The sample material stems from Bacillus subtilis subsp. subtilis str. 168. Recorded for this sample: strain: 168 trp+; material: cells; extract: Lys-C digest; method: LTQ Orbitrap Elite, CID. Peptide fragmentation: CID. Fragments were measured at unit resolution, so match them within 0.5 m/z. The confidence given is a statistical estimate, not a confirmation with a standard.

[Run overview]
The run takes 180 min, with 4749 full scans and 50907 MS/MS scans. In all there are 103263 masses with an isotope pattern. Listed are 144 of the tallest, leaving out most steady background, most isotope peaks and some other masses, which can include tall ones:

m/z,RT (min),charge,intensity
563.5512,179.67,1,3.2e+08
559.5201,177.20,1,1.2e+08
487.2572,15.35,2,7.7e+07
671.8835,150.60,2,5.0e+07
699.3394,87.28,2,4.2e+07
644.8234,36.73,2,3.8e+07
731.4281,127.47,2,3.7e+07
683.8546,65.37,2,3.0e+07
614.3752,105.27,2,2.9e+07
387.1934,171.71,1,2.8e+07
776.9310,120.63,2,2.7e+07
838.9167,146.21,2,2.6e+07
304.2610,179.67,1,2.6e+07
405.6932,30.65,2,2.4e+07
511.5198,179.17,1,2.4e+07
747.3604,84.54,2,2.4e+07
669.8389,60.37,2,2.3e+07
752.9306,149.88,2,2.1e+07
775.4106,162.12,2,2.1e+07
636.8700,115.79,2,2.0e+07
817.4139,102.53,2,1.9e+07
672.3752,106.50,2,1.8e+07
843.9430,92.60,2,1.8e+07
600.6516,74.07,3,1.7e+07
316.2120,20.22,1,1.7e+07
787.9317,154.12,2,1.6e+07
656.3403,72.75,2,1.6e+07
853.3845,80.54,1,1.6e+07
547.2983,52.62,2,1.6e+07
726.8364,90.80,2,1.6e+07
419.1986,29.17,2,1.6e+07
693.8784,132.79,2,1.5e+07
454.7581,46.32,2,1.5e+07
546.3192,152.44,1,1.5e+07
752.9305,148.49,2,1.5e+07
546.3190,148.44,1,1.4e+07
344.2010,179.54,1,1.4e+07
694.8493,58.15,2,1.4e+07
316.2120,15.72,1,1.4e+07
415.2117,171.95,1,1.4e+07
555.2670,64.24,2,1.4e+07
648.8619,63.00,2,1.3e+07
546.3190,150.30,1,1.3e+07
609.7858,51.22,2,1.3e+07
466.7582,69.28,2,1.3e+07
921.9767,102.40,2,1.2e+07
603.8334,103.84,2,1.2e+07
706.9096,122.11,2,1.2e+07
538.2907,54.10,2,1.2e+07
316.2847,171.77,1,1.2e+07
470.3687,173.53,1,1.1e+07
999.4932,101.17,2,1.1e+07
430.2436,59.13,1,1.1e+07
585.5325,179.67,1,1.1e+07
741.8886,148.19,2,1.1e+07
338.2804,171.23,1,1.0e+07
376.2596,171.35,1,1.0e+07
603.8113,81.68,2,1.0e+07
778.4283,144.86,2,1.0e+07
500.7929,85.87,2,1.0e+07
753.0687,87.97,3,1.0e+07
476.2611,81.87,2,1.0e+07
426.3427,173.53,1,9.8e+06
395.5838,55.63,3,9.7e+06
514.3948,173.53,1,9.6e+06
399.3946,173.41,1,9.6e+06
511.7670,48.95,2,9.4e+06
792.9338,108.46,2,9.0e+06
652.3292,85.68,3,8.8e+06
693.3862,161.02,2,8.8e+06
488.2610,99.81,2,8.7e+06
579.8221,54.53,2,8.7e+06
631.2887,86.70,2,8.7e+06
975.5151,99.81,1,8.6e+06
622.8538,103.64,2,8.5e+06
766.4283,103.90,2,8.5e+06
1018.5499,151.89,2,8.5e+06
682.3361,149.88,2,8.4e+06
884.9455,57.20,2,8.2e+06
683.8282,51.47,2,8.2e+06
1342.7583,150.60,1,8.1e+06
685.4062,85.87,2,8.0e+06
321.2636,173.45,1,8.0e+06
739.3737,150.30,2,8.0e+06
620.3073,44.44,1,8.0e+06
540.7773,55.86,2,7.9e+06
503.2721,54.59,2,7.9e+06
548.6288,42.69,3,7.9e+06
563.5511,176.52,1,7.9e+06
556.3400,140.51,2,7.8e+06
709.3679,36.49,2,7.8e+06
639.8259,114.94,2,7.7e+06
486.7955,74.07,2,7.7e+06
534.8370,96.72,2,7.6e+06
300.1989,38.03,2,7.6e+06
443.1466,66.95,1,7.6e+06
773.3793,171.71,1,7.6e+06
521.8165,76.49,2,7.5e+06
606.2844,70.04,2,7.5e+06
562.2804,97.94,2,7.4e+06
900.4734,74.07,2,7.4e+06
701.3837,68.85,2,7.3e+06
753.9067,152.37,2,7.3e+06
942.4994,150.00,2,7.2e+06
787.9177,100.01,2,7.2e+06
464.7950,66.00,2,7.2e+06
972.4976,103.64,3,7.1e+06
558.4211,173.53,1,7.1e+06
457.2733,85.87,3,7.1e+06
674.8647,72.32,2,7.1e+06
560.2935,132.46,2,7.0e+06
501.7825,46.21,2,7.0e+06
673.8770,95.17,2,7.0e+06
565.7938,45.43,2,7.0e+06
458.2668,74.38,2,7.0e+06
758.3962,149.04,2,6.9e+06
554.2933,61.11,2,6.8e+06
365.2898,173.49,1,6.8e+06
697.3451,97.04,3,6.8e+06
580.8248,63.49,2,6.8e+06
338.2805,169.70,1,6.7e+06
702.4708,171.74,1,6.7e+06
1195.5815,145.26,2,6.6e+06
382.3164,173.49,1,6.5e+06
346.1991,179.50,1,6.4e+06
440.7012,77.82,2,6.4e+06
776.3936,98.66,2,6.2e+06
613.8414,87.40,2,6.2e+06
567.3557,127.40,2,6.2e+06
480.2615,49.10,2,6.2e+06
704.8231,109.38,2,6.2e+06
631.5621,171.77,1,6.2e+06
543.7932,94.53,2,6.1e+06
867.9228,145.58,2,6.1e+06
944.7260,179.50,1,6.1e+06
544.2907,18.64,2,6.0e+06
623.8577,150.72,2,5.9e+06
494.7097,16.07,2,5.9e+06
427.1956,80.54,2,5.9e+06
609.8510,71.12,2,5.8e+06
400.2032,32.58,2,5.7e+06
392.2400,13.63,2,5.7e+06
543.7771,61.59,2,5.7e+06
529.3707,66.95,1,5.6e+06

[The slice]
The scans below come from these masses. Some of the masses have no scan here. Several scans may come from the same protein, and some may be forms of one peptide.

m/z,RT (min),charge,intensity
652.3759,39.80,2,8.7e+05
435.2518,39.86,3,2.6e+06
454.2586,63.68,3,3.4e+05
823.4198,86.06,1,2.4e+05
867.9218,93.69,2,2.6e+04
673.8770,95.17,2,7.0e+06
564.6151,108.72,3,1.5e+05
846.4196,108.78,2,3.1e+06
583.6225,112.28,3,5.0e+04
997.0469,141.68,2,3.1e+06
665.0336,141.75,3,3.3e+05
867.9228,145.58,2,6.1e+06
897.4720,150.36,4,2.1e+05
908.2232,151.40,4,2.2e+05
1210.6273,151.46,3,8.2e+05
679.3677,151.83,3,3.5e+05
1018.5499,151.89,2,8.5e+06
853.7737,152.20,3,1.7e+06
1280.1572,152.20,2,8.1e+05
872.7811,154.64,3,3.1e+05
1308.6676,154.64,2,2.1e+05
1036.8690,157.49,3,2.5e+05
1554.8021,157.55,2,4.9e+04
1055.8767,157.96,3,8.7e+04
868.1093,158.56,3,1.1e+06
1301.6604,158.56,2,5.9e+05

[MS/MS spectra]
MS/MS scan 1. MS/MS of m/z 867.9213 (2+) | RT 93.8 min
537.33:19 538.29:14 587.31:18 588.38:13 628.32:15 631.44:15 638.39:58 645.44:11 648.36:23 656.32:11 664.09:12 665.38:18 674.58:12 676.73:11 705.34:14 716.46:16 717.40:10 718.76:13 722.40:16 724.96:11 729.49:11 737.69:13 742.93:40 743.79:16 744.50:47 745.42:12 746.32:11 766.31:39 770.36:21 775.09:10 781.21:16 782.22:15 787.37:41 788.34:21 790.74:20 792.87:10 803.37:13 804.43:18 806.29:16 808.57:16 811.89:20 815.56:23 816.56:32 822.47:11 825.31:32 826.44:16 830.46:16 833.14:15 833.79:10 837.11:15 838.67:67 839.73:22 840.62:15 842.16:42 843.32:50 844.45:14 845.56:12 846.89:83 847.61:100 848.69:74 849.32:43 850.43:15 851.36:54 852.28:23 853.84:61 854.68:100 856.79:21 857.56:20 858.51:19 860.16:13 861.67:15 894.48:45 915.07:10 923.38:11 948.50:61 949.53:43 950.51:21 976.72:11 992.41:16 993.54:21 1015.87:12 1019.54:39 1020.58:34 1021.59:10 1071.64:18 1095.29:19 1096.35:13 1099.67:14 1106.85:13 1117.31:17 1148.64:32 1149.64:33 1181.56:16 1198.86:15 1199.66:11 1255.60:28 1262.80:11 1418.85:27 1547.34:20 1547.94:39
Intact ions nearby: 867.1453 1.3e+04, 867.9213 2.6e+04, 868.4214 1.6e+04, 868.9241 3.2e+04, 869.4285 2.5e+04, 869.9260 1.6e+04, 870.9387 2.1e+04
Rank 1: (carb)-ALDMLEASPVQGFDAK - 25%
Protein: Malate dehydrogenase (mdh, P49814), if the peptide is right
Assignments: {"y5": 537.33, "b5": 587.31, "y12²⁺": 631.44, "y6-NH3": 648.36, "y6": 665.38, "b6": 716.46, "b7": 787.37, "b7 iso1": 788.34, "y9": 948.50, "y9 iso1": 949.53, "y10": 1019.54, "y11": 1148.64, "b11-NH3": 1181.56, "b12": 1255.60}

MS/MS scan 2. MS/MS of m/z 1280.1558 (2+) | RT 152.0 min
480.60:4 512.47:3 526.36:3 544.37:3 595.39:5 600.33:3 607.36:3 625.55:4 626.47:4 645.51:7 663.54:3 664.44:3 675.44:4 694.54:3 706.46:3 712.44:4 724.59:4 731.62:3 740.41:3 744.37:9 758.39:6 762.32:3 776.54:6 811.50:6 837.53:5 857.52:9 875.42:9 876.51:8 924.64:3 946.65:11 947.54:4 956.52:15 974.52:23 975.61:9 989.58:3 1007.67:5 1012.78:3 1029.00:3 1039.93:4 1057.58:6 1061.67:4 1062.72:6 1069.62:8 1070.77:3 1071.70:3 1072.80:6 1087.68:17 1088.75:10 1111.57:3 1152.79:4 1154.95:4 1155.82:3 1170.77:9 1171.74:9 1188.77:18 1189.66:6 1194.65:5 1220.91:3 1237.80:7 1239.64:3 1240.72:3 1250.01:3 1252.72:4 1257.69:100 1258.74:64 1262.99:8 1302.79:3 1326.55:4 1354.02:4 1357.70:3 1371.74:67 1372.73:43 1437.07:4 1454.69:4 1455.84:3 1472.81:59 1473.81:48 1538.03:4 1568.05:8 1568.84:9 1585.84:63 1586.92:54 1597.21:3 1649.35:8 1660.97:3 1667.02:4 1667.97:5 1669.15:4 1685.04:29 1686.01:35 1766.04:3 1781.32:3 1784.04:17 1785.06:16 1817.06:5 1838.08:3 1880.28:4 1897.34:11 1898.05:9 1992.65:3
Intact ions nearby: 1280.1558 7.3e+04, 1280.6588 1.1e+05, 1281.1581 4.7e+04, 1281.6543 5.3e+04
Rank 1: YSPDSIIVVLTNPVDAMTYAVYK - 99%
Protein: Malate dehydrogenase (mdh, P49814)
Assignments: {"y5-NH3": 626.47, "b6-H2O": 645.51, "y6": 744.37, "b7-H2O": 758.39, "b7": 776.54, "b8-H2O or y7-H2O": 857.52, "y7 or b8": 875.42, "y8 or a9": 946.65, "b9-H2O": 956.52, "b9": 974.52, "b9 iso1": 975.61, "y9": 1061.67, "b10-H2O": 1069.62, "b10-H2O iso1": 1070.77, "b10": 1087.68, "b10 iso1": 1088.75, "b11-H2O": 1170.77, "b11": 1188.77, "b11 iso1": 1189.66, "y11-H2O": 1239.64, "y11": 1257.69, "y11 iso1": 1258.74, "b12": 1302.79, "y12": 1371.74, "y12 iso1": 1372.73, "y13-H2O": 1454.69, "y13": 1472.81, "y13 iso1": 1473.81, "y14-NH3": 1568.84, "y14": 1585.84, "y14 iso1": 1586.92, "y15 or b16": 1685.04, "y16-H2O": 1766.04, "y16": 1784.04, "y16 iso1": 1785.06}

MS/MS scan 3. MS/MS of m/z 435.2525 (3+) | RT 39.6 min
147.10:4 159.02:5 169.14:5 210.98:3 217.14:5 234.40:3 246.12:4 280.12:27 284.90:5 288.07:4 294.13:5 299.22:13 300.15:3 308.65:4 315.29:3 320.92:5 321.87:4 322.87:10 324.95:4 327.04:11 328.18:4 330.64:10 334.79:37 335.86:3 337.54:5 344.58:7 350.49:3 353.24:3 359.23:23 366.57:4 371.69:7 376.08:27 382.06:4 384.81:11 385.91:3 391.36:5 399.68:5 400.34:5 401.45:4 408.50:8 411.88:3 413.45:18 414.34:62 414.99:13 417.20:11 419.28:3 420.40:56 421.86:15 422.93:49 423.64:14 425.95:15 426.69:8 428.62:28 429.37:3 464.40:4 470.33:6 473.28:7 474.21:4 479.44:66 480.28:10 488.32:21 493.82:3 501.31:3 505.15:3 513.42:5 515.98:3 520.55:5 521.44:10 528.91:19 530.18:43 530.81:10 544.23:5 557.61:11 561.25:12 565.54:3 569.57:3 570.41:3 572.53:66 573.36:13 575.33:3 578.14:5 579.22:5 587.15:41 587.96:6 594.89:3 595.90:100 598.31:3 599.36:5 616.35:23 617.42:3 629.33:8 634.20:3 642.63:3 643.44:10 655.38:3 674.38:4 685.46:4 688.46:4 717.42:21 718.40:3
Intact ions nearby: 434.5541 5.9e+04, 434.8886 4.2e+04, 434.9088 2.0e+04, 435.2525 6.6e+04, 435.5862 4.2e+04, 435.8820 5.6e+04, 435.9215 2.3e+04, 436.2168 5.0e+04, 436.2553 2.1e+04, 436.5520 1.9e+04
Rank 1: IMRSVTQEIVK - 99%
Protein: Malate dehydrogenase (mdh, P49814)
Assignments: {"y1": 147.10, "a2": 217.14, "y2": 246.12, "y3": 359.23, "y4": 488.32, "y9²⁺": 530.81, "y10²⁺": 595.90, "y5": 616.35, "y5 iso1": 617.42, "b6": 688.46, "y6": 717.42, "y6 iso1": 718.40}

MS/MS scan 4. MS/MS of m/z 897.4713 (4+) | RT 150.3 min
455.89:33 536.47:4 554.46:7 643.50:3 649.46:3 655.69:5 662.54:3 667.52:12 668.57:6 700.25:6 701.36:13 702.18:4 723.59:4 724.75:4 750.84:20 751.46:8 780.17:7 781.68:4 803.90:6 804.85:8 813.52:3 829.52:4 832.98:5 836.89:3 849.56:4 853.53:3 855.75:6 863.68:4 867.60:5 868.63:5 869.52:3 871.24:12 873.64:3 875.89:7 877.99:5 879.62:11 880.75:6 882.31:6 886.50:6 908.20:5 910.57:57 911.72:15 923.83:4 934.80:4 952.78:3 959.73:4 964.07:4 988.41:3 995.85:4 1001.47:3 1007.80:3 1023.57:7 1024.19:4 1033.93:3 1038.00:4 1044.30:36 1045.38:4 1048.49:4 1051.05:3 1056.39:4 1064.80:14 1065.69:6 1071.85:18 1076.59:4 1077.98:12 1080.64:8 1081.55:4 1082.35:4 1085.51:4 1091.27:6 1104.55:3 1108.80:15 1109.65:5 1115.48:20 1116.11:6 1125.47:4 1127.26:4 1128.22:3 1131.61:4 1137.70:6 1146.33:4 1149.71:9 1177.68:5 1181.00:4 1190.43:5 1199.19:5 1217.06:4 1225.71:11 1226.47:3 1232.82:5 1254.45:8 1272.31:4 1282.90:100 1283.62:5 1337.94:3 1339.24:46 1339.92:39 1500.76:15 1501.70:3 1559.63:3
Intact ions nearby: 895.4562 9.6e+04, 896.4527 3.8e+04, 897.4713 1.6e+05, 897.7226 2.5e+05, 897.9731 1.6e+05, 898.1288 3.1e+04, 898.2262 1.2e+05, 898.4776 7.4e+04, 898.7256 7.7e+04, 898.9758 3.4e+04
Rank 1: DVTGFVLGGHGDDMVPLVRYSYAGGIPLETLIPK - 99%
Protein: Malate dehydrogenase (mdh, P49814)
Assignments: {"y8²⁺": 455.89, "b14²⁺": 701.36, "b15²⁺": 750.84, "y7": 813.52, "y8": 910.57, "y8 iso1": 911.72, "y19²⁺": 1044.30, "b20²⁺": 1064.80, "b31³⁺": 1077.98, "y10": 1080.64, "y10 iso1": 1081.55, "b21²⁺": 1108.80, "b32³⁺": 1115.48, "y11": 1137.70, "b23²⁺": 1225.71, "b25²⁺": 1282.90, "b26²⁺": 1339.24, "b15": 1500.76, "b15 iso1": 1501.70}

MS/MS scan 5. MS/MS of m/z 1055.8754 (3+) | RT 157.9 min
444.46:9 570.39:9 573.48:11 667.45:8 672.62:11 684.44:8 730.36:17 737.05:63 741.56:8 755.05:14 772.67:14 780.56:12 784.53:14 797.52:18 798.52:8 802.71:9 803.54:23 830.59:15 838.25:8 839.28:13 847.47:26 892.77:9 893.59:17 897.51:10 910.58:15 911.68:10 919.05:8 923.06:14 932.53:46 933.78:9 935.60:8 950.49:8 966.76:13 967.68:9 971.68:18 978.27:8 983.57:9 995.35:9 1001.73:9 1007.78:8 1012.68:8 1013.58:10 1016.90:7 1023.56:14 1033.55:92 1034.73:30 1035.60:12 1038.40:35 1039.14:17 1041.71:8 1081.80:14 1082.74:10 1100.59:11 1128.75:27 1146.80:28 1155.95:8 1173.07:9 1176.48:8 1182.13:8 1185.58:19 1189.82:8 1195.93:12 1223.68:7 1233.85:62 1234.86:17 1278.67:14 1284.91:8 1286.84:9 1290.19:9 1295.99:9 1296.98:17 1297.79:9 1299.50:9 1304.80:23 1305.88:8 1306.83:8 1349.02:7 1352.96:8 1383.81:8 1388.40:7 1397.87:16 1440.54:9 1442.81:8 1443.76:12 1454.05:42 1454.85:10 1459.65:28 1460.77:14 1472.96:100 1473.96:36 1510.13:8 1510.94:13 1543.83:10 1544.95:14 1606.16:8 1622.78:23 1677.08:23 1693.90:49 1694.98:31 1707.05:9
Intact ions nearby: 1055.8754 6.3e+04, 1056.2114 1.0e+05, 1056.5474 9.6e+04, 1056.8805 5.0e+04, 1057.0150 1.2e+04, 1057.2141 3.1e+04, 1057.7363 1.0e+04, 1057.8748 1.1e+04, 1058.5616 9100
Rank 1: no reliable match

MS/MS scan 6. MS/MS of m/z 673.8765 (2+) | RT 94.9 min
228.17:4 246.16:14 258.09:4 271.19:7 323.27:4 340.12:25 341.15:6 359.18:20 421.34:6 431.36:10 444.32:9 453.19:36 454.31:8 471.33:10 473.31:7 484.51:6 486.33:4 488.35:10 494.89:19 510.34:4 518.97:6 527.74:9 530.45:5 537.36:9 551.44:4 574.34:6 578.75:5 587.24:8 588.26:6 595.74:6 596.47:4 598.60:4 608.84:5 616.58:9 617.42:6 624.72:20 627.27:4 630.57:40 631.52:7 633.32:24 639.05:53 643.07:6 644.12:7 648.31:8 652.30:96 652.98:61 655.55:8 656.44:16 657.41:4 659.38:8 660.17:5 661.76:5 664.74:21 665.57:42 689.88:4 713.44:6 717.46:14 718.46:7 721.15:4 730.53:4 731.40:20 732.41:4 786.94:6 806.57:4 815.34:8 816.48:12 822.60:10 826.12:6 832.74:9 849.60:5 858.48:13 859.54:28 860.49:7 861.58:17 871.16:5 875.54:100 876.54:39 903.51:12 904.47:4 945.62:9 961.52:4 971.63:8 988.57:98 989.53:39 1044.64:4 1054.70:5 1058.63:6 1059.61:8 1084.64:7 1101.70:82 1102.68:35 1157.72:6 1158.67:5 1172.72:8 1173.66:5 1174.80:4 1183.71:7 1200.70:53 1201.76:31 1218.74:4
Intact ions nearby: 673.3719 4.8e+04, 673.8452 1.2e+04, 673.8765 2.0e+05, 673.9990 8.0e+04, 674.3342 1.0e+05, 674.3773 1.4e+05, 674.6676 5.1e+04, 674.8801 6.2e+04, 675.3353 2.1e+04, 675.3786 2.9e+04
Relative to scan 3, the neutral mass is about 43.00 Da heavier. Recurring here: that scan's y2, y4, y5 and y6. Moved by the same mass: that scan's b6 to 731.40.
Rank 1: (carb)-IMRSVTQEIVK - 65%
Protein: Malate dehydrogenase (mdh, P49814), if the peptide is right
Assignments: {"y2": 246.16, "y3 or y6²⁺": 359.18, "b3": 444.32, "y4-NH3": 471.33, "y4": 488.35, "b8²⁺": 494.89, "y5": 616.58, "precursor-H2O²⁺": 664.74, "b6-H2O": 713.44, "y6": 717.46, "y6 iso1": 718.46, "b6": 731.40, "b6 iso1": 732.41, "y7": 816.48, "b7": 859.54, "b7 iso1": 860.49, "y8": 903.51, "y8 iso1": 904.47, "b8": 988.57, "b8 iso1": 989.53, "y9": 1059.61, "b9-NH3": 1084.64, "b9": 1101.70, "b9 iso1": 1102.68, "b10-NH3": 1183.71, "b10": 1200.70, "b10 iso1": 1201.76}

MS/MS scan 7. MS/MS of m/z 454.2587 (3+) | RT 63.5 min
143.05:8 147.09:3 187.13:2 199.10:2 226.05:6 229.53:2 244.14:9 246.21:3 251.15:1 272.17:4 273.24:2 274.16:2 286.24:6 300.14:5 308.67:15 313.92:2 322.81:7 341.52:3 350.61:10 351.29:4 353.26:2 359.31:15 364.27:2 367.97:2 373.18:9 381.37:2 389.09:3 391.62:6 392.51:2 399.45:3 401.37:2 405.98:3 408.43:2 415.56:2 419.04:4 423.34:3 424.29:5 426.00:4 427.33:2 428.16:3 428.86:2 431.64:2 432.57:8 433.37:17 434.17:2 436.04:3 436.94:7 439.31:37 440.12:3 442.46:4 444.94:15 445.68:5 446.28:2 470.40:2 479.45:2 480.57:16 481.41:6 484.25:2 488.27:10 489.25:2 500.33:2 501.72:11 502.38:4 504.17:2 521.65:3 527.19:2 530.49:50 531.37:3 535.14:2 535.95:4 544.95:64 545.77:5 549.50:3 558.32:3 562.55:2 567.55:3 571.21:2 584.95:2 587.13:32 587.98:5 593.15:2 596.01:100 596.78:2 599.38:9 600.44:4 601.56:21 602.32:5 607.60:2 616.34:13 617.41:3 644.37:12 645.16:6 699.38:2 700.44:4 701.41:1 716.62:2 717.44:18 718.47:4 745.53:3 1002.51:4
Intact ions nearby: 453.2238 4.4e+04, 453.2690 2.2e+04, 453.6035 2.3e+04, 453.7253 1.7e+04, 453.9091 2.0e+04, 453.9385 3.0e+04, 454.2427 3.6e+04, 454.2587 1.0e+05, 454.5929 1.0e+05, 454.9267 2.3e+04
Against scan 3, the neutral mass is about 57.02 Da heavier. The peaks in common include scan 3's y1, y2, y3, y4, y5, y6, y9²⁺ and y10²⁺. Shifted by that mass: that scan's b6 to 745.53.
Rank 1: (cam)-IMRSVTQEIVK - 70%
Protein: Malate dehydrogenase (mdh, P49814), if the peptide is right
Assignments: {"y1": 147.09, "y2": 246.21, "y5²⁺": 308.67, "b5²⁺": 322.81, "y3": 359.31, "b6²⁺": 373.18, "y4": 488.27, "y4 iso1": 489.25, "b8²⁺": 501.72, "y9²⁺": 530.49, "b9²⁺": 558.32, "y10²⁺": 596.01, "y5": 616.34, "y5 iso1": 617.41, "b5": 644.37, "y6": 717.44, "y6 iso1": 718.47, "b6": 745.53, "b8": 1002.51}

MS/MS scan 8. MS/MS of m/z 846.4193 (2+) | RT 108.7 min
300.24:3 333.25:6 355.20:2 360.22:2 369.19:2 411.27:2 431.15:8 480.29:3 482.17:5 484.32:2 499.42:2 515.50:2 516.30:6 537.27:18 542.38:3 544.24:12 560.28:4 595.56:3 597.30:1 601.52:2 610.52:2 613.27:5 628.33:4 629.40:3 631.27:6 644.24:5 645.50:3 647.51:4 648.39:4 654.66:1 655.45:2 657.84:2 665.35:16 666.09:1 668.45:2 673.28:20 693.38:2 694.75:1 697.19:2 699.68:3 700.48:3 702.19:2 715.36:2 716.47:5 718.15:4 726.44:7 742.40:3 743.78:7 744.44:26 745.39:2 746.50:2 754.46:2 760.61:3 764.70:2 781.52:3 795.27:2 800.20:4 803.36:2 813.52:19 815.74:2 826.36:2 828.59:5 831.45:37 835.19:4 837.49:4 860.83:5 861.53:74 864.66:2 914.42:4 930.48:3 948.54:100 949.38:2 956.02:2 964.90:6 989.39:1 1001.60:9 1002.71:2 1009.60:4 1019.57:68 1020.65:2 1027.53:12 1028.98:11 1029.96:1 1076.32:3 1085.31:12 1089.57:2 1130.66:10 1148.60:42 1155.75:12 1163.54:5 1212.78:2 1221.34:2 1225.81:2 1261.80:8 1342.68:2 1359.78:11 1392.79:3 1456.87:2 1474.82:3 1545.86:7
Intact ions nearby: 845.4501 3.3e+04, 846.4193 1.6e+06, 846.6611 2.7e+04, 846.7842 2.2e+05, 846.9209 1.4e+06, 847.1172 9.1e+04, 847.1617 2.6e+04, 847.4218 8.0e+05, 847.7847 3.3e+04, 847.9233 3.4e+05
Rank 1: ALDMLEASPVQGFDAK - 99%
Protein: Malate dehydrogenase (mdh, P49814)
Assignments: {"b3": 300.24, "y3": 333.25, "b4": 431.15, "y4": 480.29, "a5": 516.30, "y5": 537.27, "b5": 544.24, "y6-NH3": 648.39, "b6-H2O": 655.45, "y6": 665.35, "b6": 673.28, "a7": 716.47, "b7-H2O": 726.44, "b7": 744.44, "b7 iso1": 745.39, "b8-H2O": 813.52, "b8": 831.45, "precursor-H2O²⁺": 837.49, "y8": 861.53, "y9-H2O": 930.48, "y9": 948.54, "y9 iso1": 949.38, "y10-H2O": 1001.60, "y10-H2O iso1": 1002.71, "b10-H2O": 1009.60, "y10": 1019.57, "y10 iso1": 1020.65, "b10": 1027.53, "y11-H2O": 1130.66, "y11": 1148.60, "b11": 1155.75, "b12": 1212.78, "y12": 1261.80, "b13-NH3": 1342.68, "b13": 1359.78, "y13": 1392.79, "b14": 1474.82, "b15": 1545.86}

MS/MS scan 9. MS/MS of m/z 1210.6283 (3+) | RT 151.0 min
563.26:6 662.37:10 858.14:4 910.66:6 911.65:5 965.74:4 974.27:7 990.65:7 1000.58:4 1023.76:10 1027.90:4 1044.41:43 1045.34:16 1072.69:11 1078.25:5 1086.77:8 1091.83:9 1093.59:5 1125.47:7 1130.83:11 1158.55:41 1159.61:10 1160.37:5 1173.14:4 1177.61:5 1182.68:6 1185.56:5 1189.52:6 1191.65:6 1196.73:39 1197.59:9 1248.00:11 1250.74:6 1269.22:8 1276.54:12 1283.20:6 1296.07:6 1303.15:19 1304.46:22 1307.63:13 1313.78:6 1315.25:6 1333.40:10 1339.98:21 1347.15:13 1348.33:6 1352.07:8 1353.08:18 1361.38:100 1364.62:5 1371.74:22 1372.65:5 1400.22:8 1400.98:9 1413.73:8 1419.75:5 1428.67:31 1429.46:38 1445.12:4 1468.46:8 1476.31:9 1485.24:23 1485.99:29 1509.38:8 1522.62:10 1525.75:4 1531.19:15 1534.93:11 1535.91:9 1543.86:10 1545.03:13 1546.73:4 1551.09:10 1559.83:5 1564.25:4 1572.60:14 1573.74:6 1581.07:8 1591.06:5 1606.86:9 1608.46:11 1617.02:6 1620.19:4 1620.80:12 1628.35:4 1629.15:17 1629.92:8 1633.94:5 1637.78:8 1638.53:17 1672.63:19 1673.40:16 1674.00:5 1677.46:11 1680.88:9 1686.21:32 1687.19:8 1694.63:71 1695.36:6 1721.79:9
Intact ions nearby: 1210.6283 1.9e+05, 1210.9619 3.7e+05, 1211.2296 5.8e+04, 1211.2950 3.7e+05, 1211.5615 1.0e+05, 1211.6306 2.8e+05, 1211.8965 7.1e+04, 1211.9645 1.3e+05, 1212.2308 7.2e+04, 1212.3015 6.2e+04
Rank 1: (carb)-DVTGFVLGGHGDDMVPLVRYSYAGGIPLETLIPK - 35%
Protein: Malate dehydrogenase (mdh, P49814), if the peptide is right
Assignments: {"b5": 563.26, "b6": 662.37, "y8": 910.66, "y9": 1023.76, "y19²⁺": 1044.41, "b20²⁺": 1086.77, "y20²⁺": 1093.59, "y12-NH3": 1191.65, "y24²⁺": 1303.15, "b25²⁺": 1304.46, "y13": 1371.74, "y13 iso1": 1372.65, "y27²⁺": 1428.67, "y28²⁺": 1485.24, "b15": 1543.86, "b30²⁺": 1581.07, "b31²⁺": 1637.78}

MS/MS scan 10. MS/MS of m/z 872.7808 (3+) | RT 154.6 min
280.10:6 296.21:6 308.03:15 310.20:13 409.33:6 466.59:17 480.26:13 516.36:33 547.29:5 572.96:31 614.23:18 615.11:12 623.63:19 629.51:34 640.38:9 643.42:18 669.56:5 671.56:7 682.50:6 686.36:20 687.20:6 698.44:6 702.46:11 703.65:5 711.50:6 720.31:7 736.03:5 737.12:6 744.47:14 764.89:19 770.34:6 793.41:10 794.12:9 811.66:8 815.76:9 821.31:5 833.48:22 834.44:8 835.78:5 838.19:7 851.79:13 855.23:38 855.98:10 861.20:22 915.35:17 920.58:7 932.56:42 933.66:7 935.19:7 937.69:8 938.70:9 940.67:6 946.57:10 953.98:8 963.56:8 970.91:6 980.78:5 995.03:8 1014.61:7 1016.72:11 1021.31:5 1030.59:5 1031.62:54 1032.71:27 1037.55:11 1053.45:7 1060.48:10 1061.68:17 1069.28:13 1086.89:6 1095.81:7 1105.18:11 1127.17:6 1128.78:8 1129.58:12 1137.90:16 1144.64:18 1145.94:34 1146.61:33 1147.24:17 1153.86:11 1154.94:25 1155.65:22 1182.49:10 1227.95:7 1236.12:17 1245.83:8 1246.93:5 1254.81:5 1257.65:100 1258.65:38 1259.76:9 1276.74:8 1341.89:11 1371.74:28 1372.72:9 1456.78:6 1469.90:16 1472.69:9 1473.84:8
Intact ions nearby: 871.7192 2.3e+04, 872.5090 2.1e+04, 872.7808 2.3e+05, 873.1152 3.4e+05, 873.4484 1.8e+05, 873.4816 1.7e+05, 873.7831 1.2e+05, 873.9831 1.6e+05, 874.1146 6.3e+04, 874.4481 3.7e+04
Against scan 2, the neutral mass is about 57.02 Da heavier. Recurring here: scan 2's y6, y9, y11, y12 and y13. Moved by the same mass: that scan's b7 to 833.48, b9 to 1031.62, b10 to 1144.64, b11 to 1245.83.
Rank 1: (cam)-YSPDSIIVVLTNPVDAMTYAVYK - 55%
Protein: Malate dehydrogenase (mdh, P49814), if the peptide is right
Assignments: {"a2": 280.10, "y2": 310.20, "y3": 409.33, "y4": 480.26, "b9²⁺": 516.36, "b10²⁺": 572.96, "b11²⁺": 623.63, "y11²⁺": 629.51, "y5": 643.42, "b12-H2O²⁺": 671.56, "y12²⁺": 686.36, "b6-H2O": 702.46, "b6-H2O iso1": 703.65, "b6": 720.31, "y13²⁺": 737.12, "y6": 744.47, "y14²⁺": 793.41, "b7": 833.48, "b7 iso1": 834.44, "b8": 932.56, "b8 iso1": 933.66, "y8": 946.57, "b9": 1031.62, "b9 iso1": 1032.71, "y9": 1061.68, "b19²⁺": 1069.28, "b10": 1144.64, "b11": 1245.83, "b11 iso1": 1246.93, "y11": 1257.65, "y11 iso1": 1258.65, "y12": 1371.74, "y12 iso1": 1372.72, "b13": 1456.78, "y13": 1472.69, "y13 iso1": 1473.84}

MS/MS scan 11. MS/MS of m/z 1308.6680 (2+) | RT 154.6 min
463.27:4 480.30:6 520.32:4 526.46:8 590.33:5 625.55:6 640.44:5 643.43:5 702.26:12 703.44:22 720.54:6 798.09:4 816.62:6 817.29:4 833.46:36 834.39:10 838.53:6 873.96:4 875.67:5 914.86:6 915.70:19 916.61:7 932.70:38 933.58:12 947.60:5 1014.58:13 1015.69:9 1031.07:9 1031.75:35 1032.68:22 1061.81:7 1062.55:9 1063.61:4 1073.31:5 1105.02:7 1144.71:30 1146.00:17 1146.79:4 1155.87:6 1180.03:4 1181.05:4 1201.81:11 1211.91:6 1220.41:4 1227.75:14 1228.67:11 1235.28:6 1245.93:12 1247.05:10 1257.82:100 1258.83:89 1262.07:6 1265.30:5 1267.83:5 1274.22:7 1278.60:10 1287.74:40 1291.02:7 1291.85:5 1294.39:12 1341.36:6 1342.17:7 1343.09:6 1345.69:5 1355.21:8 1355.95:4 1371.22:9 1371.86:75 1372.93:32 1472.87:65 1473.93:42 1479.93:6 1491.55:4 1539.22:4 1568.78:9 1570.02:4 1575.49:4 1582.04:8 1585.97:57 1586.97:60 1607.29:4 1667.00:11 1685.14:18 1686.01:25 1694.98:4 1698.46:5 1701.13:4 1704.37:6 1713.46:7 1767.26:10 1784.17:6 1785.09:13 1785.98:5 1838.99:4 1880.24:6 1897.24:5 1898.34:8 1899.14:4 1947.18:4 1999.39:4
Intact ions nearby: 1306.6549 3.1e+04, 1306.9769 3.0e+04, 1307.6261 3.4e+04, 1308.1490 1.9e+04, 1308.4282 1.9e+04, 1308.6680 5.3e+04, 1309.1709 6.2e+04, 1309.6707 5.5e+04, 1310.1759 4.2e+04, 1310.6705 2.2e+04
Relative to scan 2, the neutral mass is about 57.02 Da heavier. Recurring here: scan 2's y9, y11, y12, y13, y14 and y16. Shifted by that mass: that scan's b7 to 833.46, b9 to 1031.75, b10 to 1144.71, b11 to 1245.93.
Rank 1: (cam)-YSPDSIIVVLTNPVDAMTYAVYK - 55%
Protein: Malate dehydrogenase (mdh, P49814), if the peptide is right
Assignments: {"b4": 520.32, "y5-H2O": 625.55, "y5": 643.43, "b6-NH3": 703.44, "b6": 720.54, "b7": 833.46, "b7 iso1": 834.39, "y7": 875.67, "b8": 932.70, "b8 iso1": 933.58, "b9": 1031.75, "b9 iso1": 1032.68, "y9": 1061.81, "b10": 1144.71, "b11-H2O": 1227.75, "b11-H2O iso1": 1228.67, "b11": 1245.93, "b11 iso1": 1247.05, "y11": 1257.82, "y11 iso1": 1258.83, "y12": 1371.86, "y12 iso1": 1372.93, "y13": 1472.87, "y13 iso1": 1473.93, "y14": 1585.97, "y14 iso1": 1586.97, "y15-H2O": 1667.00, "y15": 1685.14, "y16": 1784.17, "y17-NH3": 1880.24, "y17": 1897.24}

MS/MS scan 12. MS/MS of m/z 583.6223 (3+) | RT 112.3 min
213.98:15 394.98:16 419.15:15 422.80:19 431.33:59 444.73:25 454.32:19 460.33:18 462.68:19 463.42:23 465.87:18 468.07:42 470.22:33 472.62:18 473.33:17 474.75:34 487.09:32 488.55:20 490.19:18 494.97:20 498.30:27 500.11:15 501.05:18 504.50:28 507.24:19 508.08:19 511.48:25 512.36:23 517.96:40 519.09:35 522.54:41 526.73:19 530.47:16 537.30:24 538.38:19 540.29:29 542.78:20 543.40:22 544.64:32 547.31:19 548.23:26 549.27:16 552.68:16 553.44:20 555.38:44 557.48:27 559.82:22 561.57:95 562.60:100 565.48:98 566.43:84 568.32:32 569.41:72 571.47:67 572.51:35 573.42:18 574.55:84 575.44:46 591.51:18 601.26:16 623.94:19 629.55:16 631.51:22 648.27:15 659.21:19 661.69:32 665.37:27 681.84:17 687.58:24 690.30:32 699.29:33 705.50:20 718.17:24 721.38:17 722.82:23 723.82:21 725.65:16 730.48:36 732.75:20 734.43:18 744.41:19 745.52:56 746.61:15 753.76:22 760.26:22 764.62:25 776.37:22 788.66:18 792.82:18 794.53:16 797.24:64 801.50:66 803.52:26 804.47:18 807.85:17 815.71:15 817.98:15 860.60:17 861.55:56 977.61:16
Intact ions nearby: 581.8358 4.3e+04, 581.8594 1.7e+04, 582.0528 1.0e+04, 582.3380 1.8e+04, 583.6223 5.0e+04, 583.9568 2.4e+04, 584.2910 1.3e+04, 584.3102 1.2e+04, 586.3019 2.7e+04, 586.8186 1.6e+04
Against scan 8, the neutral mass is about 57.02 Da heavier. Shared peaks include that scan's y5, y6 and y8. Shifted by that mass: scan 8's b5 to 601.26, b6 to 730.48, b7 to 801.50.
Rank 1: (cam)-ALDMLEASPVQGFDAK - 70%
Protein: Malate dehydrogenase (mdh, P49814), if the peptide is right
Assignments: {"y8²⁺": 431.33, "y9²⁺": 474.75, "y5": 537.30, "b5": 601.26, "y12²⁺": 631.51, "y6": 665.37, "b6": 730.48, "y7": 764.62, "b7": 801.50, "y8": 861.55}

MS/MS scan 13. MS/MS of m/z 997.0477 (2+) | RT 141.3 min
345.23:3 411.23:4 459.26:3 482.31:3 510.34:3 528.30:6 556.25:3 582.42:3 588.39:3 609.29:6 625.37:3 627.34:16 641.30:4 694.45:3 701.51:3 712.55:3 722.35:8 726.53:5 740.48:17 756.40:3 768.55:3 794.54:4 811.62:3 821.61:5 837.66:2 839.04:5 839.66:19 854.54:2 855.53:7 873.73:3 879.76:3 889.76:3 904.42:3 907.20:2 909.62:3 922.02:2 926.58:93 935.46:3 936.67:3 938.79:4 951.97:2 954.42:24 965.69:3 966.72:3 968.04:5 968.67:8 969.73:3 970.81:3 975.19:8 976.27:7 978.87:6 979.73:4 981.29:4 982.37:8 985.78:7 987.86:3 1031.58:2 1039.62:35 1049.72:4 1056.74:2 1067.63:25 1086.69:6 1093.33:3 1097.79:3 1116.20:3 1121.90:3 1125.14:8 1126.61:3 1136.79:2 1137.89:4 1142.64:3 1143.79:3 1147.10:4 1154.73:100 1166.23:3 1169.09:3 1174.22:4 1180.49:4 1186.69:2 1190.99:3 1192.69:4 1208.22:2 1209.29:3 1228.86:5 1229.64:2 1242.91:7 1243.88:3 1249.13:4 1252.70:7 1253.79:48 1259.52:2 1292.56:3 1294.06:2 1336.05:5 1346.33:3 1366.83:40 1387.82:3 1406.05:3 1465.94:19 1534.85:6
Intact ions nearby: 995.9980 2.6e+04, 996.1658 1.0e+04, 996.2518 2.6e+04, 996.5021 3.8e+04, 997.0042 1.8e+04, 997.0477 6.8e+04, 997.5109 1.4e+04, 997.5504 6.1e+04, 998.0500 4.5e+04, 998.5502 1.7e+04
Rank 1: ELADVVLVDIPQLENPTK - 99%
Protein: Malate dehydrogenase (mdh, P49814)
Assignments: {"y3": 345.23, "b4-H2O": 411.23, "y4": 459.26, "b5-H2O": 510.34, "b5": 528.30, "y5": 588.39, "b6-H2O": 609.29, "b6": 627.34, "y6": 701.51, "a7": 712.55, "b7": 740.48, "b8-H2O": 821.61, "b8": 839.66, "y8": 926.58, "b9": 954.42, "y9": 1039.62, "b10-H2O": 1049.72, "b10": 1067.63, "y10": 1154.73, "y11": 1253.79, "y12": 1366.83, "b13-H2O": 1387.82, "y13": 1465.94, "b14": 1534.85}

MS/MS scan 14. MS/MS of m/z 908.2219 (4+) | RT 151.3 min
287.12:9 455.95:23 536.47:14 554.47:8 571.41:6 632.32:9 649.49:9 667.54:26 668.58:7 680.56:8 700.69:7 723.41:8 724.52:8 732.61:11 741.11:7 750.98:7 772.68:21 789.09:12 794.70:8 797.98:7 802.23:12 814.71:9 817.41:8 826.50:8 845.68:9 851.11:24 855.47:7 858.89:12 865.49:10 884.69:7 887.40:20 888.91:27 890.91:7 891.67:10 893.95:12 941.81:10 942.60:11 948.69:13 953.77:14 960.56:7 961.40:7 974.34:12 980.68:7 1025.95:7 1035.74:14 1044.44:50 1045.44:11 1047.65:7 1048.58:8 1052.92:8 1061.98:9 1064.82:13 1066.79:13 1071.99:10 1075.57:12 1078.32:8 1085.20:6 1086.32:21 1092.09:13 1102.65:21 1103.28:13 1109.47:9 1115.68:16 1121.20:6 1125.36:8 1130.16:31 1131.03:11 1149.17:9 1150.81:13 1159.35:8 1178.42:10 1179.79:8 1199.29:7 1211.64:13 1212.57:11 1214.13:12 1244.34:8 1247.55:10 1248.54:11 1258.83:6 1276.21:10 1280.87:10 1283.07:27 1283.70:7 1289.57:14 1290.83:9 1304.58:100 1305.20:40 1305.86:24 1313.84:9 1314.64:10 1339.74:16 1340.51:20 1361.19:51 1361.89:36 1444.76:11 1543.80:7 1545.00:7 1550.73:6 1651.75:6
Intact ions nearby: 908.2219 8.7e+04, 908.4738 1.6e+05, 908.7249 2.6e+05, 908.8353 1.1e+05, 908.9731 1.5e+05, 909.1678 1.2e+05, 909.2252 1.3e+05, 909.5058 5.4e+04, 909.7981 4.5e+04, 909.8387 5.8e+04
Rank 1: unidentified

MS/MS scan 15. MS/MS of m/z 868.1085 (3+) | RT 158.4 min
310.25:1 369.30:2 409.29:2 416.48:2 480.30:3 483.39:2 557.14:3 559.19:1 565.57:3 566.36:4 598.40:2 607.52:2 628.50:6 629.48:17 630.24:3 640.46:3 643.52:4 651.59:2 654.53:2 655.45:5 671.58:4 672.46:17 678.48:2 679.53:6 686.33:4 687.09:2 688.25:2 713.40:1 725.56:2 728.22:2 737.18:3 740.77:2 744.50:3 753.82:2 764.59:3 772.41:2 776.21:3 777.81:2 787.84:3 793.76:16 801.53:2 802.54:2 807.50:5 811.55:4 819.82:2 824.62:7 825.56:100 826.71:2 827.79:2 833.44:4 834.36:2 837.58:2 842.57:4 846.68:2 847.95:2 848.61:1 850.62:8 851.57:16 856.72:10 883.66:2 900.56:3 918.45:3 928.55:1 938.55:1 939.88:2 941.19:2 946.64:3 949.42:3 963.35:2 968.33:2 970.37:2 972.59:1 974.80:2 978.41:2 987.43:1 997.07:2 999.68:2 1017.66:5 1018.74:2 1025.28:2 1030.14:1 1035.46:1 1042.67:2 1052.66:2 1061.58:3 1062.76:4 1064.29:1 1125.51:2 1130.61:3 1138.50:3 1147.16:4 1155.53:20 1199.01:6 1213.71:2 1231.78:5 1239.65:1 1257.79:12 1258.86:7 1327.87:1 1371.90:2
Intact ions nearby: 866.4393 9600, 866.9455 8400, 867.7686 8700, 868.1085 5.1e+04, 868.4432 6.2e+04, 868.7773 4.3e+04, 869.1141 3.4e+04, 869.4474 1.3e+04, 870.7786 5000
Against scan 2, this peptide measures about 43.01 Da heavier. Recurring here: that scan's y6, y9, y11 and y12. Shifted by that mass: that scan's b9 to 1017.66, b10 to 1130.61, b11 to 1231.78.
Rank 1: (carb)-YSPDSIIVVLTNPVDAMTYAVYK - 85%
Protein: Malate dehydrogenase (mdh, P49814)
Assignments: {"y4": 480.30, "y11²⁺": 629.48, "y5": 643.52, "y13²⁺": 737.18, "y6": 744.50, "y14²⁺": 793.76, "b8-H2O": 900.56, "b8": 918.45, "y8": 946.64, "y17²⁺": 949.42, "b9-H2O": 999.68, "b9": 1017.66, "b9 iso1": 1018.74, "y9": 1061.58, "b10": 1130.61, "y21²⁺": 1155.53, "y22²⁺": 1199.01, "b11": 1231.78, "y11": 1257.79, "y11 iso1": 1258.86, "y12": 1371.90}

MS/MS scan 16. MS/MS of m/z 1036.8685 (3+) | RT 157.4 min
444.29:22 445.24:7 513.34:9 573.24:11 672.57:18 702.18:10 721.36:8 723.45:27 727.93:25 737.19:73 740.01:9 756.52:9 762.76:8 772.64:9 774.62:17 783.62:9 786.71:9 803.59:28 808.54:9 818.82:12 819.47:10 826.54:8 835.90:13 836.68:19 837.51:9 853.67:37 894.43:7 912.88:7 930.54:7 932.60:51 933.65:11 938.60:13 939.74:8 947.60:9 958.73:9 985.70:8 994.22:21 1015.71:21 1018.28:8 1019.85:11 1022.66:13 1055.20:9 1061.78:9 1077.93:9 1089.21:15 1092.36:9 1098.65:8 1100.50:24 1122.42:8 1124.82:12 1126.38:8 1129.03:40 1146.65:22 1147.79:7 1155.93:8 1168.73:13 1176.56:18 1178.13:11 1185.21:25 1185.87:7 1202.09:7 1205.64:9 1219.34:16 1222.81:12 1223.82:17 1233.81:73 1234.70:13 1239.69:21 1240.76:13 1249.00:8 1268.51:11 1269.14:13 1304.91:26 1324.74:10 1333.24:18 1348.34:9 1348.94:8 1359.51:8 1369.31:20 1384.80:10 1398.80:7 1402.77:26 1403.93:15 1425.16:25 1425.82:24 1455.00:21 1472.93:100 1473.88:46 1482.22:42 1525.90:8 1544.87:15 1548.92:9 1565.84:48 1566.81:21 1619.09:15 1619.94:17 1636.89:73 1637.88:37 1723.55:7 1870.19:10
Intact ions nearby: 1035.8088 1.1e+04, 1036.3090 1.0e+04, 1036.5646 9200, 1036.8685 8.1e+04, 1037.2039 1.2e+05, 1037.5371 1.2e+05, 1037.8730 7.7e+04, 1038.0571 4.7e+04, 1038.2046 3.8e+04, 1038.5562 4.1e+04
Rank 1: GGGEIVNLLGNGSAYYAPAASLTEMVEAILK - 99%
Protein: Malate dehydrogenase (mdh, P49814)
Assignments: {"y4": 444.29, "y4 iso1": 445.24, "b6": 513.34, "y6": 672.57, "b15²⁺": 702.18, "b8-NH3": 723.45, "y14²⁺": 737.19, "y15²⁺": 772.64, "b16-H2O²⁺": 774.62, "b16²⁺": 783.62, "y7": 803.59, "b9": 853.67, "y8": 932.60, "y8 iso1": 933.65, "b20²⁺": 938.60, "b23²⁺": 1089.21, "y22²⁺": 1129.03, "y10": 1146.65, "y10 iso1": 1147.79, "b13": 1168.73, "y23²⁺": 1185.21, "b25²⁺": 1219.34, "y11": 1233.81, "y11 iso1": 1234.70, "b14": 1239.69, "b14 iso1": 1240.76, "y12": 1304.91, "b27²⁺": 1333.24, "y26²⁺": 1348.34, "b15-H2O": 1384.80, "b15": 1402.77, "b15 iso1": 1403.93, "y14": 1472.93, "y14 iso1": 1473.88, "b30²⁺": 1482.22, "y15-H2O": 1525.90, "b16": 1565.84, "b16 iso1": 1566.81, "b17": 1636.89, "b17 iso1": 1637.88, "y17": 1870.19}

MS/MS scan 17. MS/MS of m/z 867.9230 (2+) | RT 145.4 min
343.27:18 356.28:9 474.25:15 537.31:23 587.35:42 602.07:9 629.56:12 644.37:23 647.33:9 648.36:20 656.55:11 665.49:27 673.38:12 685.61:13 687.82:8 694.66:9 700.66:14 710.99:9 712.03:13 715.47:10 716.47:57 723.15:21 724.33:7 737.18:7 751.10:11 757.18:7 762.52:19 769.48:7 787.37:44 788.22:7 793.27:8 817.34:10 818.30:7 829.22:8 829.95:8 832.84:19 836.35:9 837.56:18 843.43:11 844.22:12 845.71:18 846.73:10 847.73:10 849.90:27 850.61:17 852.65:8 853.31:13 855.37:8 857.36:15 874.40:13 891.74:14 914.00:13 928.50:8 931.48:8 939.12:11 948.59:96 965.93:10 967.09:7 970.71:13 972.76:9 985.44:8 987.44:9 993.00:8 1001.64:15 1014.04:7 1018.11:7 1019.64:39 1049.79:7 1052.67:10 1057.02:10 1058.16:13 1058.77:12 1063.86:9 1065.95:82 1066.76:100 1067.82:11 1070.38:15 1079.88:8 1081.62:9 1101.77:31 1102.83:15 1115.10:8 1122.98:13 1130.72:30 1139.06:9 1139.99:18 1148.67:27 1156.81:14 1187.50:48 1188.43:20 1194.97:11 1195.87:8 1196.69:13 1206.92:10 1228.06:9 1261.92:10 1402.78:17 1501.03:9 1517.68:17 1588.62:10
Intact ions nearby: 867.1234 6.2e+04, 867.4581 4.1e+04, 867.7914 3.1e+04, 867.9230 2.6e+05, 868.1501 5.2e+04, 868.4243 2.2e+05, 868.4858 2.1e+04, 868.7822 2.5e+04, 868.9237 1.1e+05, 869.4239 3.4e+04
Against scan 8, the neutral mass is about 43.01 Da heavier. The peaks in common include that scan's y5, y6, y9, y10 and y11. Shifted by that mass: scan 8's b3 to 343.27, b4 to 474.25, b5 to 587.35, b6 to 716.47, b7 to 787.37.
Rank 1: (carb)-ALDMLEASPVQGFDAK - 90%
Protein: Malate dehydrogenase (mdh, P49814)
Assignments: {"b3": 343.27, "b4": 474.25, "y5": 537.31, "b5": 587.35, "y6-NH3": 648.36, "y6": 665.49, "b6": 716.47, "b7-H2O": 769.48, "b7": 787.37, "b7 iso1": 788.22, "b8": 874.40, "y9": 948.59, "y10-H2O": 1001.64, "y10": 1019.64, "b10-H2O": 1052.67, "y11": 1148.67, "b13": 1402.78}

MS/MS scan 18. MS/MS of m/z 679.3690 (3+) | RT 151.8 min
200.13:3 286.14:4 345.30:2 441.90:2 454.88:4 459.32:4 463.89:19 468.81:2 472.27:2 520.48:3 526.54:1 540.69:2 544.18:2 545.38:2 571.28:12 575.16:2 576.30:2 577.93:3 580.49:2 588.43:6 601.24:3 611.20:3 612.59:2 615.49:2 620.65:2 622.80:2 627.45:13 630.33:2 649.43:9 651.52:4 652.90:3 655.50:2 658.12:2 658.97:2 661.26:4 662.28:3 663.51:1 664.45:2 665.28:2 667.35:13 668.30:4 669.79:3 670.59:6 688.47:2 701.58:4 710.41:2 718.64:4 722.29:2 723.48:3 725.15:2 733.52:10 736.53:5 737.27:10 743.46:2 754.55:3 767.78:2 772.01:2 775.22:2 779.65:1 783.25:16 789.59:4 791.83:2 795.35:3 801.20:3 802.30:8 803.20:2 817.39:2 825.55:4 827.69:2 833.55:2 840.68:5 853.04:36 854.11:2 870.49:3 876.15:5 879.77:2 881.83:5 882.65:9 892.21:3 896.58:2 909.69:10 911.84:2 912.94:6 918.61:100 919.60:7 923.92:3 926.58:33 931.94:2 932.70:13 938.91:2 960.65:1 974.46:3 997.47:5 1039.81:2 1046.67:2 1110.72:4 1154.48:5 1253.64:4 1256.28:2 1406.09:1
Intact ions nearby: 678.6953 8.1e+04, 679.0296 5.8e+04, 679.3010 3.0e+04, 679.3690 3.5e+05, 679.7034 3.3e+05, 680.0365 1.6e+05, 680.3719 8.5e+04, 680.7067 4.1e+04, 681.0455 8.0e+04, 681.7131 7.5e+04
Against scan 13, this peptide measures about 43.00 Da heavier. Shared peaks include that scan's y4, y5, y6, y8, y9 and y11. Shifted by that mass: scan 13's b5 to 571.28, b8 to 882.65, b9 to 997.47, b10 to 1110.72.
Rank 1: (carb)-ELADVVLVDIPQLENPTK - 90%
Protein: Malate dehydrogenase (mdh, P49814)
Assignments: {"b2": 286.14, "y4": 459.32, "y8²⁺": 463.89, "b4": 472.27, "y9²⁺": 520.48, "b5": 571.28, "y10²⁺": 577.93, "y5": 588.43, "y11²⁺": 627.45, "y6": 701.58, "y13²⁺": 733.52, "y14²⁺": 783.25, "b14²⁺": 789.59, "y15²⁺": 840.68, "y16²⁺": 876.15, "b8": 882.65, "y8-NH3": 909.69, "y8": 926.58, "y17²⁺": 932.70, "b9": 997.47, "y9": 1039.81, "b10": 1110.72, "y11": 1253.64}

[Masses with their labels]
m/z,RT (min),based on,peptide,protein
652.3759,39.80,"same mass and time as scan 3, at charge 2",IMRSVTQEIVK,mdh
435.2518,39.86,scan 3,IMRSVTQEIVK,mdh
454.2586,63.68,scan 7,(cam)-IMRSVTQEIVK (uncertain),"mdh, if the peptide is right"
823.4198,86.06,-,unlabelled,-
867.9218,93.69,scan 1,(carb)-ALDMLEASPVQGFDAK (only a guess),"mdh, if the peptide is right"
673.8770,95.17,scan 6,(carb)-IMRSVTQEIVK (uncertain),"mdh, if the peptide is right"
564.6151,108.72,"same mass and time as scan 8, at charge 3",ALDMLEASPVQGFDAK,mdh
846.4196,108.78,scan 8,ALDMLEASPVQGFDAK,mdh
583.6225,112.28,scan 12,(cam)-ALDMLEASPVQGFDAK (uncertain),"mdh, if the peptide is right"
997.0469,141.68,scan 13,ELADVVLVDIPQLENPTK,mdh
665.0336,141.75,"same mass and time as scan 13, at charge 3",ELADVVLVDIPQLENPTK,mdh
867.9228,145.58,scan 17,(carb)-ALDMLEASPVQGFDAK,mdh
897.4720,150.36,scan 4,DVTGFVLGGHGDDMVPLVRYSYAGGIPLETLIPK,mdh
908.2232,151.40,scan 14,unlabelled,-
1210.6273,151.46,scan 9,(carb)-DVTGFVLGGHGDDMVPLVRYSYAGGIPLETLIPK (only a guess),"mdh, if the peptide is right"
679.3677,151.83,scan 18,(carb)-ELADVVLVDIPQLENPTK,mdh
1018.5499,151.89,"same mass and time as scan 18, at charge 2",(carb)-ELADVVLVDIPQLENPTK,mdh
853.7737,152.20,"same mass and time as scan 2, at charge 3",YSPDSIIVVLTNPVDAMTYAVYK,mdh
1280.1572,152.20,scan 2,YSPDSIIVVLTNPVDAMTYAVYK,mdh
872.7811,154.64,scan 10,(cam)-YSPDSIIVVLTNPVDAMTYAVYK (uncertain),"mdh, if the peptide is right"
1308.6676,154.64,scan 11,(cam)-YSPDSIIVVLTNPVDAMTYAVYK (uncertain),"mdh, if the peptide is right"
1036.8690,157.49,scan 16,GGGEIVNLLGNGSAYYAPAASLTEMVEAILK,mdh
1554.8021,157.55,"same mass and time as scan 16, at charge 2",GGGEIVNLLGNGSAYYAPAASLTEMVEAILK,mdh
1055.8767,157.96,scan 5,unlabelled,-
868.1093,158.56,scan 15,(carb)-YSPDSIIVVLTNPVDAMTYAVYK,mdh
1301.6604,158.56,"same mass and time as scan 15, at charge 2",(carb)-YSPDSIIVVLTNPVDAMTYAVYK,mdh

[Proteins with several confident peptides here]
- Scans 2, 3, 4, 8, 13, 15, 16, 17 and 18: 6 peptides of Malate dehydrogenase (mdh, P49814). These scans cover residues 28-45, 48-63, 103-136, 171-204 and 217-247 of its 312 residues. Scans 1, 6, 7, 9, 10, 11 and 12 may belong here too.